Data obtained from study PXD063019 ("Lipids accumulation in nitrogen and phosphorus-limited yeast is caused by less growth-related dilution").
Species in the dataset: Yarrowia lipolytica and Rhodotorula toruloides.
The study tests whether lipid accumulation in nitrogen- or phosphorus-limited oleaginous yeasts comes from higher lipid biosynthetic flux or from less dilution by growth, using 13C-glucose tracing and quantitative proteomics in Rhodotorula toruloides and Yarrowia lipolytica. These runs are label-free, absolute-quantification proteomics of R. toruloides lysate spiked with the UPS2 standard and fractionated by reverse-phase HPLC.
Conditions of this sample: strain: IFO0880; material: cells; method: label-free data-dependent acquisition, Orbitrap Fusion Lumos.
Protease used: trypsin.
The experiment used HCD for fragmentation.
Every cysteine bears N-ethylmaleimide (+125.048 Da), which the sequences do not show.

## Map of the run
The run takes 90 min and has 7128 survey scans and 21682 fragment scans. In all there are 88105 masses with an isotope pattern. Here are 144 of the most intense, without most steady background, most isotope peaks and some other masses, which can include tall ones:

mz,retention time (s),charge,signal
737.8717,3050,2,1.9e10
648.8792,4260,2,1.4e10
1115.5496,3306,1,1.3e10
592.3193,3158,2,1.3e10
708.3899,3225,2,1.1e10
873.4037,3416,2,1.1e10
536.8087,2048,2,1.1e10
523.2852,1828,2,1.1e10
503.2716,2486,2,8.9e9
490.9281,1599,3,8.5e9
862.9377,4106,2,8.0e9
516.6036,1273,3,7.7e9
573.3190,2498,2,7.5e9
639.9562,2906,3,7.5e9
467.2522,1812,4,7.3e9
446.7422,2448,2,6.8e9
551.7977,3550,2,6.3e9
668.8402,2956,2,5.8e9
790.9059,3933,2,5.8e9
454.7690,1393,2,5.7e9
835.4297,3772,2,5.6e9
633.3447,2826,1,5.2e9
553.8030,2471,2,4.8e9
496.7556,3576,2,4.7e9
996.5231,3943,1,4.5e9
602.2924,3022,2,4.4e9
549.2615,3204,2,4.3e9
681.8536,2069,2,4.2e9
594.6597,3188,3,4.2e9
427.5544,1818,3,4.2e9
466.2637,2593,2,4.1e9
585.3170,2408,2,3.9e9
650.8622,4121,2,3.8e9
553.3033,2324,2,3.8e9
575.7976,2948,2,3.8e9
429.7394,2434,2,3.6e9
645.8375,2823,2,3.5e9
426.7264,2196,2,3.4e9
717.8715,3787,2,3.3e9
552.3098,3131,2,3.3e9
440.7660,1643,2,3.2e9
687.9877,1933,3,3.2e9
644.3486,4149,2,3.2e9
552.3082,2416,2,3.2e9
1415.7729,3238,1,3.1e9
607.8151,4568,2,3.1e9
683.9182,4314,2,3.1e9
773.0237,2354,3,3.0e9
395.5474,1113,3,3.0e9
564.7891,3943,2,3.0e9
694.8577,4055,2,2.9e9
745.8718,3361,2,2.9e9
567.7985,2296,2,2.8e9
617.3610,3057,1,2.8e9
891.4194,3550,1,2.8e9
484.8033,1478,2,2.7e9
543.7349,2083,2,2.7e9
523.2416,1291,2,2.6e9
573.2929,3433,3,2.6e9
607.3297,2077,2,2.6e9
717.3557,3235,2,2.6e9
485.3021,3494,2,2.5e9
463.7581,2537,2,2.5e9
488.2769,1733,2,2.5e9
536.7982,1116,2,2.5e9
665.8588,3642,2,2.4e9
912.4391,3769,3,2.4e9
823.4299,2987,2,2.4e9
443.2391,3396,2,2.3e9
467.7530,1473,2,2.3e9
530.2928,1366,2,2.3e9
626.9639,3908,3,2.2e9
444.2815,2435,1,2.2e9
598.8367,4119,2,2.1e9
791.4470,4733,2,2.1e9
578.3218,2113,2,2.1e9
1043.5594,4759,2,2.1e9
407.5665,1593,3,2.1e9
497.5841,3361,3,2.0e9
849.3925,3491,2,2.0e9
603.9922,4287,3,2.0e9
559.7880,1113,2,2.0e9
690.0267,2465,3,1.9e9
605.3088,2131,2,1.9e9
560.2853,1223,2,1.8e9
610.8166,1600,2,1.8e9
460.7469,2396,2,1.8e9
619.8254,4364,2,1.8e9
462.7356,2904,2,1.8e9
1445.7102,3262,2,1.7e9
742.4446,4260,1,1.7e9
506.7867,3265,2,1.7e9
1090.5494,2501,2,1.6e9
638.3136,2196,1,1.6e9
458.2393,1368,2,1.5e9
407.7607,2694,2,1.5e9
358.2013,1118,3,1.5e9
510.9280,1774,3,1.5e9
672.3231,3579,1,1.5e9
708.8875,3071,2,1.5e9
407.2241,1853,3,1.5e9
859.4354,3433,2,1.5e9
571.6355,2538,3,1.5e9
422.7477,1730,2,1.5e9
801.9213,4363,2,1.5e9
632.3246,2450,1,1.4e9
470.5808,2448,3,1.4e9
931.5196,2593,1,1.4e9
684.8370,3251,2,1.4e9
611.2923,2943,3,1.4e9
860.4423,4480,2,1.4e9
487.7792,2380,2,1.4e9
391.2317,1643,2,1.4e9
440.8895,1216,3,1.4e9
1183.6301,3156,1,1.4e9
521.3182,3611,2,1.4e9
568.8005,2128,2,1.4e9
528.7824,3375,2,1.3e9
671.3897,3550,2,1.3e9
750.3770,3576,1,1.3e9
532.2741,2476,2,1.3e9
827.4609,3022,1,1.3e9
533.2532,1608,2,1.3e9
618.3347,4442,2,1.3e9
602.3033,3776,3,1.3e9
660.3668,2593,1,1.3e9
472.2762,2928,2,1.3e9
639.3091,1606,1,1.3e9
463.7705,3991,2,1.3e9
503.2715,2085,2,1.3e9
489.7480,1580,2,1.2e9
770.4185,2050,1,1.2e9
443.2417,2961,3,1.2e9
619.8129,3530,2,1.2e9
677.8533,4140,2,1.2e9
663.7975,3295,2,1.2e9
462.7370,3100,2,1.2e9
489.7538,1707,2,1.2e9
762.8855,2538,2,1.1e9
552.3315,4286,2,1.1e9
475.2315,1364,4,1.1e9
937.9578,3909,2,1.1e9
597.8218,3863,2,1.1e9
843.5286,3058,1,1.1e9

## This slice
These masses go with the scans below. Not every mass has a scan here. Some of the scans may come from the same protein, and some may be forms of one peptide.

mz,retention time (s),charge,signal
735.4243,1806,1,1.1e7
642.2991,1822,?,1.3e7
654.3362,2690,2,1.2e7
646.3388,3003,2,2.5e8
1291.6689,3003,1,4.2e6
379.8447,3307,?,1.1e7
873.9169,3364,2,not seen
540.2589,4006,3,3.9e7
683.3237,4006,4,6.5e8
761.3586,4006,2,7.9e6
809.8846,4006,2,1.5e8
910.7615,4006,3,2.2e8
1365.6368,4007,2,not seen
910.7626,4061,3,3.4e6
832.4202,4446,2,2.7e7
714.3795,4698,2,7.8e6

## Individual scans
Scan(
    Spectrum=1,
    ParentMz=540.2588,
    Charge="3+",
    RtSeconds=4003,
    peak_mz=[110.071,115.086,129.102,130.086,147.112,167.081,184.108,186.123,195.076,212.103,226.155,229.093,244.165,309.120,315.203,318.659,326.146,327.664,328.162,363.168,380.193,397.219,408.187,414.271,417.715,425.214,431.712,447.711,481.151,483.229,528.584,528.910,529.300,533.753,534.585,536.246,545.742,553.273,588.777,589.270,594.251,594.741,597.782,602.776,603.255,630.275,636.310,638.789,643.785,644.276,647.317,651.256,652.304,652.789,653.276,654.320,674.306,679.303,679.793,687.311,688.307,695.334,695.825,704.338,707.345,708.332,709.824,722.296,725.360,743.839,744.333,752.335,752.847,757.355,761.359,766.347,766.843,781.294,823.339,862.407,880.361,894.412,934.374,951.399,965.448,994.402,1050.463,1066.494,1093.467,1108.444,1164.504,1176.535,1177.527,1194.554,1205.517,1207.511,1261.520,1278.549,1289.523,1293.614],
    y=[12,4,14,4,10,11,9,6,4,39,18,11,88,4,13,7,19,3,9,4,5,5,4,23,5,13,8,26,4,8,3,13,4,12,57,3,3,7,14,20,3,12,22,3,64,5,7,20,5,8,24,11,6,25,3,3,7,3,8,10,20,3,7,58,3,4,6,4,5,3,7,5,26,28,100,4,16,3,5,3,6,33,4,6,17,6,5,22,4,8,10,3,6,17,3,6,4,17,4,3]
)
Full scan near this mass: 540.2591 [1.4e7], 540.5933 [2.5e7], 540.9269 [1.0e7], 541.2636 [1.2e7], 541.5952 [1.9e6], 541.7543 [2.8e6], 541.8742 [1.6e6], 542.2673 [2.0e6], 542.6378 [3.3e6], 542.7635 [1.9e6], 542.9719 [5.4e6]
Candidate peptides: {"PNNVQTAHCDVAPK": 0.99}
What each peak is: 110.071 [imm. H], 129.102 [y1-H2O], 130.086 [y1-NH3], 147.112 [y1], 184.108 [a2], 195.076 [b2-NH3], 212.103 [b2], 226.155 [y2-H2O], 229.093 [NN internal], 244.165 [y2], 309.120 [b3-NH3], 315.203 [y3], 326.146 [b3], 328.162 [NNV internal], 397.219 [a4], 408.187 [b4-NH3], 414.271 [y4], 425.214 [b4], 431.712 [b8(2+)], 447.711 [y7(2+)], 481.151 [HCD internal], 483.229 [y8(2+)], 529.300 [y5], 533.753 [y9(2+)], 534.585 [precursor-NH3(3+)], 536.246 [b5-NH3], 545.742 [b9(2+)], 553.273 [b5], 588.777 [y10-H2O(2+)], 589.270 [y10-NH3(2+)], 594.251 [b10-H2O(2+)], 594.741 [b10-NH3(2+)], 597.782 [y10(2+)], 603.255 [b10(2+)], 636.310 [b6-H2O], 643.785 [b11-H2O(2+)], 644.276 [b11-NH3(2+)], 647.317 [y11(2+)], 652.789 [b11(2+)], 654.320 [b6], 679.303 [b12-H2O(2+)], 679.793 [b12-NH3(2+)], 688.307 [b12(2+)], 695.334 [y12-H2O(2+)], 695.825 [y12-NH3(2+)], 704.338 [y12(2+)], 707.345 [b7-H2O], 708.332 [b7-NH3], 725.360 [b7], 752.847 [y13-NH3(2+)], 757.355 [y6], 761.359 [y13(2+)], 894.412 [y7], 965.448 [y8], 1066.494 [y9], 1177.527 [y10-NH3], 1194.554 [y10]

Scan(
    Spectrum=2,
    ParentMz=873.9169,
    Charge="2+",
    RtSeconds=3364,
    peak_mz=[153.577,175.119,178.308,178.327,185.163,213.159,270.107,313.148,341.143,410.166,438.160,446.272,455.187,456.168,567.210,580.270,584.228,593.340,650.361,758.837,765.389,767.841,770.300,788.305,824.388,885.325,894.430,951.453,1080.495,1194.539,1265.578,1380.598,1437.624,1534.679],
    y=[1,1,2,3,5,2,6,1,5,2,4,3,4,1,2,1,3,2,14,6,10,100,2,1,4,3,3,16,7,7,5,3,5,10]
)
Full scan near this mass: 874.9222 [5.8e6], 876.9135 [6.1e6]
Candidate peptides: {"VLPGDANEGEDGFGLTR": 0.99}
What each peak is: 175.119 [y1], 185.163 [a2], 213.159 [b2], 270.107 [PGD internal], 341.143 [PGDA internal], 446.272 [y4], 455.187 [PGDAN internal], 584.228 [PGDANE internal], 593.340 [y5], 650.361 [y6], 758.837 [y15-H2O(2+)], 765.389 [y7], 767.841 [y15(2+)], 824.388 [y16(2+)], 894.430 [y8], 951.453 [y9], 1080.495 [y10], 1194.539 [y11], 1265.578 [y12], 1380.598 [y13], 1437.624 [y14], 1534.679 [y15]

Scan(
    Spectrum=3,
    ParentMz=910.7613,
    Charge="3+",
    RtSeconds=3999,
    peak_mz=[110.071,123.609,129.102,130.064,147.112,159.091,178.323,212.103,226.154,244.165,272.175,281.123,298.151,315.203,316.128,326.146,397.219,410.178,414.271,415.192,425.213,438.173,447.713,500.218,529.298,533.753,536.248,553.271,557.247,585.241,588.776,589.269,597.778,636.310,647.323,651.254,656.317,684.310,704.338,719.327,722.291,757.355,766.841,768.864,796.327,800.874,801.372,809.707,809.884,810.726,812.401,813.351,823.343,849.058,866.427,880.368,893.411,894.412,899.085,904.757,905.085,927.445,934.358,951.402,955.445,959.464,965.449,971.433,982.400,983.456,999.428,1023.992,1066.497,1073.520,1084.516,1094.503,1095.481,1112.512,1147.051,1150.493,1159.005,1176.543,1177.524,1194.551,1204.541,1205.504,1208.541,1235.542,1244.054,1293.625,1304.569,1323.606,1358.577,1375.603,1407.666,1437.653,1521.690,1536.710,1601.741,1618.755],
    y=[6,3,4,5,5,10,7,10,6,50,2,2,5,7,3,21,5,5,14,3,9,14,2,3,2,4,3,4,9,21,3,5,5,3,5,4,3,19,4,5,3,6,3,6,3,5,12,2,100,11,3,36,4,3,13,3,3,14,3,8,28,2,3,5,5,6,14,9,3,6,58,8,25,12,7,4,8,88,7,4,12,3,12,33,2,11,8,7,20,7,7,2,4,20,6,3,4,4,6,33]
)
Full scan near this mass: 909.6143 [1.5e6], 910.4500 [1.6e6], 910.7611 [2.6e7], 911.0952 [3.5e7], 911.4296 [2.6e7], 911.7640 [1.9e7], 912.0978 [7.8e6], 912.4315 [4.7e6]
Compared with scan 1, the neutral mass is about 1111.51 Da heavier. The two peak together, so the shorter may have broken off the longer in the ion source. Shared peaks include scan 1's y7, y7(2+), y8, y9, y9(2+), y10, y10(2+) and y12(2+). Shifted by that mass, divided by the ion's charge: that scan's b2 to 1323.606 (b11 here), b3 to 1437.653 (b12 here), b4 to 1536.710 (b13 here), b10(2+) to 1159.005 (b19(2+) here), b11(2+) to 1208.541 (b20(2+) here).
Candidate peptides: {"NADHFVEWIPNNVQTAHCDVAPK": 0.99}
What each peak is: 110.071 [imm. H], 129.102 [y1-H2O], 147.112 [y1], 159.091 [imm. W], 212.103 [PN internal], 226.154 [y2-H2O], 244.165 [y2], 315.203 [y3], 316.128 [EW internal], 326.146 [PNN internal], 410.178 [a4], 414.271 [y4], 425.213 [PNNV internal], 438.173 [b4], 447.713 [y7(2+)], 500.218 [b8(2+)], 529.298 [y5], 533.753 [y9(2+)], 553.271 [PNNVQ internal], 557.247 [a5], 585.241 [b5], 588.776 [y10-H2O(2+)], 589.269 [y10-NH3(2+)], 597.778 [y10(2+)], 656.317 [a6], 684.310 [b6], 704.338 [y12(2+)], 719.327 [b12(2+)], 757.355 [y6], 768.864 [b13(2+)], 796.327 [b7-NH3], 800.874 [y14-H2O(2+)], 801.372 [y14-NH3(2+)], 809.884 [y14(2+)], 810.726 [y20(3+)], 813.351 [b7], 866.427 [y15(2+)], 894.412 [y7], 904.757 [precursor-H2O(3+)], 905.085 [precursor-NH3(3+)], 959.464 [y16(2+)], 965.449 [y8], 971.433 [a8], 982.400 [b8-NH3], 999.428 [b8], 1023.992 [y17(2+)], 1066.497 [y9], 1073.520 [y18(2+)], 1084.516 [a9], 1094.503 [b9-H2O], 1095.481 [b9-NH3], 1112.512 [b9], 1147.051 [y19(2+)], 1150.493 [b19-NH3(2+)], 1159.005 [b19(2+)], 1176.543 [y10-H2O], 1177.524 [y10-NH3], 1194.551 [y10], 1208.541 [b20(2+)], 1235.542 [b21-NH3(2+)], 1244.054 [b21(2+)], 1293.625 [y11], 1323.606 [b11], 1407.666 [y12], 1437.653 [b12], 1536.710 [b13], 1601.741 [y14-NH3], 1618.755 [y14]

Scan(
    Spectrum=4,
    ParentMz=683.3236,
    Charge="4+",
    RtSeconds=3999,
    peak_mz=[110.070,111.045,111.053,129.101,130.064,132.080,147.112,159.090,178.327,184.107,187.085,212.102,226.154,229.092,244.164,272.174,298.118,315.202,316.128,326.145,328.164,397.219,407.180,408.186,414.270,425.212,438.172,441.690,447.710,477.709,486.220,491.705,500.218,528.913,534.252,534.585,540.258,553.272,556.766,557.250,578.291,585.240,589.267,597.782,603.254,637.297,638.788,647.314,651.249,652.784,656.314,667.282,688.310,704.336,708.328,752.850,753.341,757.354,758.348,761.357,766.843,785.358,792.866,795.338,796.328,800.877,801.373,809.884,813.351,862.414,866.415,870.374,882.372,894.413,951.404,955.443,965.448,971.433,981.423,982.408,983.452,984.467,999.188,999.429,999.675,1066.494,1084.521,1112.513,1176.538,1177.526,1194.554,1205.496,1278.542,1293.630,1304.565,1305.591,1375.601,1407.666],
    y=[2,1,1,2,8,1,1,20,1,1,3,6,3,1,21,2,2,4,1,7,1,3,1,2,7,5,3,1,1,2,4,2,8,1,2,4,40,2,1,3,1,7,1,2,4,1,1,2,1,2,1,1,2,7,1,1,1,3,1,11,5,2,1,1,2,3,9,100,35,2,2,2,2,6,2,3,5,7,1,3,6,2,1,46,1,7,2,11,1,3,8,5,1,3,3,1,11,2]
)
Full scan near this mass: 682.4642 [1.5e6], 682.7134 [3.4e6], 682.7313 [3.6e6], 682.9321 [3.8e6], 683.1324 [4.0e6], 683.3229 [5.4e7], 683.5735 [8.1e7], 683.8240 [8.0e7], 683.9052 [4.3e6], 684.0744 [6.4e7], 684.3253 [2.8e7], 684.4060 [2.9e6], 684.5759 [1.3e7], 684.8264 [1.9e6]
Same neutral mass as scan 3, at another charge and at about the same time. The peaks in common include scan 3's y8, y9, y10, y10(2+), y11, y12, y12(2+) and y14(2+).
Candidate peptides: {"NADHFVEWIPNNVQTAHCDVAPK": 0.99}
What each peak is: 110.070 [imm. H], 129.101 [y1-H2O], 147.112 [y1], 159.090 [imm. W], 184.107 [PN-CO internal], 212.102 [PN internal], 226.154 [y2-H2O], 229.092 [NN internal], 244.164 [y2], 298.118 [EW-H2O internal], 315.202 [y3], 316.128 [EW internal], 326.145 [PNN internal], 407.180 [b7(2+)], 414.270 [y4], 425.212 [PNNV internal], 438.172 [b4], 447.710 [y7(2+)], 491.705 [b8-NH3(2+)], 500.218 [b8(2+)], 540.258 [y14(3+)], 553.272 [PNNVQ internal], 556.766 [b9(2+)], 585.240 [b5], 589.267 [y10-NH3(2+)], 597.782 [y10(2+)], 647.314 [y11(2+)], 667.282 [b6-NH3], 704.336 [y12(2+)], 752.850 [y13-NH3(2+)], 757.354 [y6], 761.357 [y13(2+)], 785.358 [a7], 795.338 [b7-H2O], 796.328 [b7-NH3], 800.877 [y14-H2O(2+)], 801.373 [y14-NH3(2+)], 809.884 [y14(2+)], 813.351 [b7], 894.413 [y7], 965.448 [y8], 971.433 [a8], 981.423 [b8-H2O], 982.408 [b8-NH3], 999.429 [b8], 1066.494 [y9], 1084.521 [a9], 1112.513 [b9], 1176.538 [y10-H2O], 1177.526 [y10-NH3], 1194.554 [y10], 1293.630 [y11], 1305.591 [b11-H2O], 1407.666 [y12]

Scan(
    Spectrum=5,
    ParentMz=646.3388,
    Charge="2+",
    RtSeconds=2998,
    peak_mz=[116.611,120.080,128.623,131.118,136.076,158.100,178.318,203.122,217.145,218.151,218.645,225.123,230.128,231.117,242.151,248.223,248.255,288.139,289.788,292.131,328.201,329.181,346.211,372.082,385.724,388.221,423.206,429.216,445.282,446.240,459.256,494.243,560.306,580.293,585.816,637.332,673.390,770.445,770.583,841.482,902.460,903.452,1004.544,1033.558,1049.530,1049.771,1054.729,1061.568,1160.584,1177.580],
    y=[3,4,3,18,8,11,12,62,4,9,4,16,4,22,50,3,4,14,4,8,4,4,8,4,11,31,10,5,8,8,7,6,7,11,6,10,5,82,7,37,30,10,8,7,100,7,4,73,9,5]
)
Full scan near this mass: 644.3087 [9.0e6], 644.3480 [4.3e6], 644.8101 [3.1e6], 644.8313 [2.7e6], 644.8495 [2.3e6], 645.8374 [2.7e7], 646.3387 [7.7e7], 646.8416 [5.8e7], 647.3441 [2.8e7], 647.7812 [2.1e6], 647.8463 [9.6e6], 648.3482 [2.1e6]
Candidate peptides: {"MVGYAPLTAPGSK": 0.99}
What each peak is: 136.076 [imm. Y], 203.122 [a2], 231.117 [b2], 288.139 [b3], 292.131 [GYA internal], 385.724 [y8(2+)], 388.221 [y4], 459.256 [y5], 560.306 [y6], 637.332 [precursor-H2O(2+)], 673.390 [y7], 770.445 [y8], 841.482 [y9], 1004.544 [y10], 1061.568 [y11]

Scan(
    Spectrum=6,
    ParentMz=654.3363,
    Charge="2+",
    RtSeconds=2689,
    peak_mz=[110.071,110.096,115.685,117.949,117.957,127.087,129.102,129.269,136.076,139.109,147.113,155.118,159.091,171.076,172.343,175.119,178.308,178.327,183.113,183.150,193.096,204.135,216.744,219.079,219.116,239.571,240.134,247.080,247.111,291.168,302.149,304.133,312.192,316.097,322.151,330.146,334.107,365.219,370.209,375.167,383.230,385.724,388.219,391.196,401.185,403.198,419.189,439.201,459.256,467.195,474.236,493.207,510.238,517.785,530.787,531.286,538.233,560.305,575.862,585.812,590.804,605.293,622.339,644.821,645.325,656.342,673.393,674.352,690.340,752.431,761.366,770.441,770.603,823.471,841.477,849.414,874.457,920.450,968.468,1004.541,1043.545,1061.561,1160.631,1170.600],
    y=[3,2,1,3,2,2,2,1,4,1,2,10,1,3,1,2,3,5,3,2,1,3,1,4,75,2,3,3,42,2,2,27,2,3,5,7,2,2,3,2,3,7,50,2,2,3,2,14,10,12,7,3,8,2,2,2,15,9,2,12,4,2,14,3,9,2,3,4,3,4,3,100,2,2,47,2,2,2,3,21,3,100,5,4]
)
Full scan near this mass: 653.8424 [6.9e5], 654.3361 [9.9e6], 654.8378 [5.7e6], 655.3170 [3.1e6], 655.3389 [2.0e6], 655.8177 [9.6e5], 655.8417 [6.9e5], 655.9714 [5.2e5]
Compared with scan 5, this peptide measures about 16.00 Da heavier. Recurring here: that scan's y5, y6, y7, y8, y8(2+), y9, y10 and y11. Moved by the same mass: that scan's b2 to 247.111, b3 to 304.133.
Candidate peptides: {"M[Oxidation]VGYAPLTAPGSK": 0.99}
What each peak is: 129.102 [y1-H2O], 136.076 [imm. Y], 147.113 [y1], 183.113 [b2-CH4SO], 219.116 [a2], 240.134 [b3-CH4SO], 247.111 [b2], 291.168 [y3], 304.133 [b3], 312.192 [PLT internal], 370.209 [y4-H2O], 383.230 [APLT internal], 385.724 [y8(2+)], 388.219 [y4], 391.196 [VGYA internal], 403.198 [b4-CH4SO], 439.201 [a4], 459.256 [y5], 467.195 [b4], 474.236 [b5-CH4SO], 510.238 [a5], 531.286 [y11(2+)], 538.233 [b5], 560.305 [y6], 622.339 [precursor-CH4SO(2+)], 673.393 [y7], 752.431 [y8-H2O], 770.441 [y8], 823.471 [y9-H2O], 841.477 [y9], 849.414 [b8], 920.450 [b9], 1004.541 [y10], 1043.545 [y11-H2O], 1061.561 [y11], 1160.631 [y12]

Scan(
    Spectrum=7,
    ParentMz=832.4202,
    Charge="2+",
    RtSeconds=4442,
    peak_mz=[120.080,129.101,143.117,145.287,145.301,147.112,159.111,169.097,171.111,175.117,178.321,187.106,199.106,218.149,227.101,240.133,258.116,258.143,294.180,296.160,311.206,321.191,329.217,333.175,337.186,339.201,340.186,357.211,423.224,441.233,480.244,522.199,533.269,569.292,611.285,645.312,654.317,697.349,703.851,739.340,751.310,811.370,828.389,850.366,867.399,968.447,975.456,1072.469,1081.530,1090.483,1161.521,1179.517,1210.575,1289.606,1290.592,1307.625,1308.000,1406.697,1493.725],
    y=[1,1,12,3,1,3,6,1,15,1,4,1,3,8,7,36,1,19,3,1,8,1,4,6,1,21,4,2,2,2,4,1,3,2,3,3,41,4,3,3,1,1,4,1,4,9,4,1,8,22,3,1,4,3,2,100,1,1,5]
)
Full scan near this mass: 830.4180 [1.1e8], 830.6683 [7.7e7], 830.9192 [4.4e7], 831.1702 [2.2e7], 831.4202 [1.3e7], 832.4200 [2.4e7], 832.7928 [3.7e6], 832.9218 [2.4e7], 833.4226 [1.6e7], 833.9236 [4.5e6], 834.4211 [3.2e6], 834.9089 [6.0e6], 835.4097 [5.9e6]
Candidate peptides: {"AVSVPELTQQMFDAK": 0.99}
What each peak is: 120.080 [imm. F], 129.101 [y1-H2O], 143.117 [a2], 147.112 [y1], 159.111 [VS-CO internal], 169.097 [VS-H2O internal], 171.111 [b2], 187.106 [VS internal], 199.106 [PE-CO internal], 218.149 [y2], 227.101 [PE internal], 240.133 [b3-H2O], 258.143 [b3], 329.217 [a4], 333.175 [y3], 339.201 [b4-H2O], 340.186 [PEL internal], 357.211 [b4], 441.233 [PELT internal], 480.244 [y4], 522.199 [QMFD internal], 569.292 [PELTQ internal], 611.285 [y5], 645.312 [y11-H2O(2+)], 654.317 [y11(2+)], 697.349 [PELTQQ internal], 703.851 [y12(2+)], 739.340 [y6], 850.366 [y7-NH3], 867.399 [y7], 968.447 [y8], 1081.530 [y9], 1210.575 [y10], 1289.606 [y11-H2O], 1290.592 [y11-NH3], 1307.625 [y11], 1406.697 [y12], 1493.725 [y13]

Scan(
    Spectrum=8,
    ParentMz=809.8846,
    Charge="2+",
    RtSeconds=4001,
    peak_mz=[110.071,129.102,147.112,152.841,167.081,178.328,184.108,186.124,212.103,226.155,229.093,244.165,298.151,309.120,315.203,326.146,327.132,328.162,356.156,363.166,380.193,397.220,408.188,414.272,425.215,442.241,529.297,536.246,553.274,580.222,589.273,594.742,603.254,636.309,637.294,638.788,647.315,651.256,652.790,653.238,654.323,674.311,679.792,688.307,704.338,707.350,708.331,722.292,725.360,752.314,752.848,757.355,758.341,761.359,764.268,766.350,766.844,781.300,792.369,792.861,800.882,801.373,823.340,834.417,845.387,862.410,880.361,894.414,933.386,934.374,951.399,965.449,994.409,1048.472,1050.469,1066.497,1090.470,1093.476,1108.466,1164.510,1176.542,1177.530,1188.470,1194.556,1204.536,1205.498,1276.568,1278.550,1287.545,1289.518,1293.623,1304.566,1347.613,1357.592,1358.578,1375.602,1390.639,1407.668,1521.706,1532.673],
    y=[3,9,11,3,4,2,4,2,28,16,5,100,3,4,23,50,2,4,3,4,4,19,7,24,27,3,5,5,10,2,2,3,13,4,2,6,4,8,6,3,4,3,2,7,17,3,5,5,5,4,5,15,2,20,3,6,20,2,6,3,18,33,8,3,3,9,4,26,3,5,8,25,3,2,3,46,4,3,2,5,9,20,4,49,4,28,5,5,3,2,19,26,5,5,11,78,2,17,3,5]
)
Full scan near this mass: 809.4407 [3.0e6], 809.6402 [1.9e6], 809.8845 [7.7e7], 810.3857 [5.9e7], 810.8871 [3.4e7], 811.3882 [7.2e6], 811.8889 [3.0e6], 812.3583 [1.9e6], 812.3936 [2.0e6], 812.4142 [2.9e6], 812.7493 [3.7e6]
Same neutral mass as scan 1, in a different charge state and at about the same time. The peaks in common include that scan's y6, y7, y8, y9, y10, y11(2+), y12(2+) and y13(2+).
Candidate peptides: {"PNNVQTAHCDVAPK": 0.99}
What each peak is: 110.071 [imm. H], 129.102 [y1-H2O], 147.112 [y1], 184.108 [a2], 212.103 [b2], 226.155 [y2-H2O], 229.093 [NN internal], 244.165 [y2], 298.151 [a3], 309.120 [b3-NH3], 315.203 [y3], 326.146 [b3], 328.162 [NNV internal], 397.220 [a4], 408.188 [b4-NH3], 414.272 [y4], 425.215 [b4], 529.297 [y5], 536.246 [b5-NH3], 553.274 [b5], 580.222 [HCDV internal], 589.273 [y10-NH3(2+)], 594.742 [b10-NH3(2+)], 603.254 [b10(2+)], 636.309 [b6-H2O], 637.294 [b6-NH3], 647.315 [y11(2+)], 652.790 [b11(2+)], 654.323 [b6], 679.792 [b12-NH3(2+)], 688.307 [b12(2+)], 704.338 [y12(2+)], 707.350 [b7-H2O], 708.331 [b7-NH3], 725.360 [b7], 752.848 [y13-NH3(2+)], 757.355 [y6], 761.359 [y13(2+)], 800.882 [precursor-H2O(2+)], 801.373 [precursor-NH3(2+)], 834.417 [a8], 845.387 [b8-NH3], 862.410 [b8], 894.414 [y7], 965.449 [y8], 1066.497 [y9], 1090.470 [b9], 1176.542 [y10-H2O], 1177.530 [y10-NH3], 1188.470 [b10-NH3], 1194.556 [y10], 1205.498 [b10], 1276.568 [a11], 1287.545 [b11-NH3], 1293.623 [y11], 1304.566 [b11], 1347.613 [a12], 1357.592 [b12-H2O], 1358.578 [b12-NH3], 1375.602 [b12], 1390.639 [y12-NH3], 1407.668 [y12], 1521.706 [y13]

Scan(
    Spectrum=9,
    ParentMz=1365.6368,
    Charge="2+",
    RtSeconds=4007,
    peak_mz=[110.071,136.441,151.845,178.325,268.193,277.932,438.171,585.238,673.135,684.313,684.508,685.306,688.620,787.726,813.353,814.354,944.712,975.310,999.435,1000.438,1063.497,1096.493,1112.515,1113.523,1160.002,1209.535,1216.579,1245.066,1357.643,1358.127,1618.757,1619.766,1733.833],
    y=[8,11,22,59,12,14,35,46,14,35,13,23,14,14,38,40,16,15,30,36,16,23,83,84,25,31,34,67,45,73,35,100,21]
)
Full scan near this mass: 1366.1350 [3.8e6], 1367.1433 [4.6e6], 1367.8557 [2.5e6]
Same neutral mass as scan 3, at another charge and at about the same time. Recurring here: that scan's b4, b5, b6, b7, b8, b9 and y14.
Candidate peptides: {"NADHFVEWIPNNVQTAHCDVAPK": 0.90}
What each peak is: 110.071 [imm. H], 438.171 [b4], 585.238 [b5], 684.313 [b6], 813.353 [b7], 999.435 [b8], 1000.438 [b8 M+1], 1112.515 [b9], 1113.523 [b9 M+1], 1618.757 [y14]

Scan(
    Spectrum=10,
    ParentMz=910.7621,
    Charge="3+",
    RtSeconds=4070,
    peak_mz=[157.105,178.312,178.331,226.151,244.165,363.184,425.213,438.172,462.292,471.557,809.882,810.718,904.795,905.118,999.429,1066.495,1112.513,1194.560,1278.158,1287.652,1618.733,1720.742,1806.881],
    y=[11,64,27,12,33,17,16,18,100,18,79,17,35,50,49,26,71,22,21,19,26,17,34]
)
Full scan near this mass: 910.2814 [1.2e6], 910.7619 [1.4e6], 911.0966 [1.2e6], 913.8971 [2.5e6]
Same neutral mass as scan 4, in a different charge state. Shared peaks include scan 4's b4, b8, b9, y2, y9, y10 and y14(2+).
Candidate peptides: {"NADHFVEWIPNNVQTAHCDVAPK": 0.90}
What each peak is: 244.165 [y2], 425.213 [PNNV internal], 438.172 [b4], 809.882 [y14(2+)], 999.429 [b8], 1066.495 [y9], 1112.513 [b9], 1194.560 [y10]

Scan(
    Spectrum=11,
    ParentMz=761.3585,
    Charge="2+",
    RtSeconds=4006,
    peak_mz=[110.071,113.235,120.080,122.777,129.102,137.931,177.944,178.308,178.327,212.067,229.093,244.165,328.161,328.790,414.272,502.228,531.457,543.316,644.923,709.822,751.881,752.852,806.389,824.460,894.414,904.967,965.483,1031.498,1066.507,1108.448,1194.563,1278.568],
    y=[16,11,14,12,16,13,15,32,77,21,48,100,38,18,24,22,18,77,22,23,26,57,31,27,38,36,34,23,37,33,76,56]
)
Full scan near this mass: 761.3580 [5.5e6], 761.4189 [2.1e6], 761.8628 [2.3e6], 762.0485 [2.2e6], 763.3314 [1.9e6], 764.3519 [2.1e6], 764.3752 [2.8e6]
Against scan 1, this peptide measures about 97.05 Da lighter. The two peak together, so the shorter may have broken off the longer in the ion source. The peaks in common include that scan's y2, y4, y7, y9 and y10. Moved by the same mass: scan 1's b3 to 229.093 (b2 here), b4 to 328.161 (b3 here).
Candidate peptides: {"NNVQTAHCDVAPK": 0.99}
What each peak is: 110.071 [imm. H], 129.102 [y1-H2O], 212.067 [b2-NH3], 229.093 [b2], 244.165 [y2], 328.161 [b3], 414.272 [y4], 752.852 [precursor-NH3(2+)], 894.414 [y7], 1066.507 [y9], 1108.448 [b9], 1194.563 [y10], 1278.568 [b11]

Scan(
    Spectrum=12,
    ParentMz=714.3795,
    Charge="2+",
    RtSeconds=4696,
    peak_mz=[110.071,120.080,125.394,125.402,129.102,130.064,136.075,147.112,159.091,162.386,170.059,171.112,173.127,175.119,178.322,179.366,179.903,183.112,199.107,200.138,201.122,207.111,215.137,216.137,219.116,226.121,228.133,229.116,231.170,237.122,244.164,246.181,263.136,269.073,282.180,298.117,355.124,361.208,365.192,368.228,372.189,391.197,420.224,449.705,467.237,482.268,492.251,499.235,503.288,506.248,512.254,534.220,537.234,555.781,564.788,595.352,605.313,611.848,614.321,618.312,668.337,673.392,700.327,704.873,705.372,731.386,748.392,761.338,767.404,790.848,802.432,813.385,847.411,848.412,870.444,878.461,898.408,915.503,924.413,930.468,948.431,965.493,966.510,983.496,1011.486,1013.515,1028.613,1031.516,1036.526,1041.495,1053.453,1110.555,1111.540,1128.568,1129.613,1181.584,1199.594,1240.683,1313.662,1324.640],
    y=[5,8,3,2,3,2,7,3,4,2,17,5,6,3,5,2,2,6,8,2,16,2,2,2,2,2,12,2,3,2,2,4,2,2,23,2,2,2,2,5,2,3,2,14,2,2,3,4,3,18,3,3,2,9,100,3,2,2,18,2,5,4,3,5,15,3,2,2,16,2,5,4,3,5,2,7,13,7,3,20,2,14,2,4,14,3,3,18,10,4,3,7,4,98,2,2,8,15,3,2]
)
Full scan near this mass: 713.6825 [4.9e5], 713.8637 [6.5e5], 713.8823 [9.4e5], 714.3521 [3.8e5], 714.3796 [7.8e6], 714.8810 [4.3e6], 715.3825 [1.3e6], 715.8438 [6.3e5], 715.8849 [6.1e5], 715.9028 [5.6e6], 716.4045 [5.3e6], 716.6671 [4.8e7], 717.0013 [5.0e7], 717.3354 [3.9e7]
Candidate peptides: {"LSVPTYGDLNHLV": 0.99}
What each peak is: 110.071 [imm. H], 136.075 [imm. Y], 171.112 [PT-CO internal], 173.127 [a2], 183.112 [b2-H2O], 199.107 [PT internal], 200.138 [LN-CO internal], 201.122 [b2], 228.133 [LN internal], 229.116 [DL internal], 231.170 [y2], 282.180 [b3-H2O], 365.192 [LNH internal], 368.228 [y3], 482.268 [y4], 534.220 [PTYGD internal], 555.781 [y10-H2O(2+)], 564.788 [y10(2+)], 595.352 [y5], 605.313 [y11-H2O(2+)], 614.321 [y11(2+)], 705.372 [precursor-H2O(2+)], 767.404 [y7], 930.468 [y8], 1031.516 [y9], 1110.555 [y10-H2O], 1111.540 [y10-NH3], 1128.568 [y10]

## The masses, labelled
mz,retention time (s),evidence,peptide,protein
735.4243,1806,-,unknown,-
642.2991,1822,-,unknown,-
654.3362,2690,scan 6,M[Oxidation]VGYAPLTAPGSK,Tubulin beta chain (A0A061BKD4)
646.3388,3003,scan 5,MVGYAPLTAPGSK,Tubulin beta chain (A0A061BKD4)
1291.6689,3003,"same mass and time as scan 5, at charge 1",MVGYAPLTAPGSK,Tubulin beta chain (A0A061BKD4)
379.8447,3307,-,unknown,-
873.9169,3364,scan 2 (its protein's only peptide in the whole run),VLPGDANEGEDGFGLTR,BY PROTMAP: gi|472586208|gb|EMS23736.1| translation Initiation factor eIF-4e [Rhodosporidium toruloides NP11] gi|647397706|emb|CDR40942.1| RHTO0S05e09362g1_1 [Rhodosporidium toruloides] (A0A0K3CSQ7) (rests on one peptide)
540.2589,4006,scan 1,PNNVQTAHCDVAPK,Tubulin beta chain (A0A061BKD4)
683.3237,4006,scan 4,NADHFVEWIPNNVQTAHCDVAPK,Tubulin beta chain (A0A061BKD4)
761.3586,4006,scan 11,NNVQTAHCDVAPK,Tubulin beta chain (A0A061BKD4)
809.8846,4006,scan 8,PNNVQTAHCDVAPK,Tubulin beta chain (A0A061BKD4)
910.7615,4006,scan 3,NADHFVEWIPNNVQTAHCDVAPK,Tubulin beta chain (A0A061BKD4)
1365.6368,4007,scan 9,NADHFVEWIPNNVQTAHCDVAPK,Tubulin beta chain (A0A061BKD4)
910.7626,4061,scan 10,NADHFVEWIPNNVQTAHCDVAPK,Tubulin beta chain (A0A061BKD4)
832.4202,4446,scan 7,AVSVPELTQQMFDAK,Tubulin beta chain (A0A061BKD4)
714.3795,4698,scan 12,LSVPTYGDLNHLV,Tubulin beta chain (A0A061BKD4)

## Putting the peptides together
- Scans 1, 3, 4, 5, 6, 7, 8, 9, 10, 11 and 12: 6 peptides of Tubulin beta chain (RHTO0S_14e04038g, A0A061BKD4). These scans cover residues 217-229, 267-279, 283-297 and 337-359 of its 455 residues.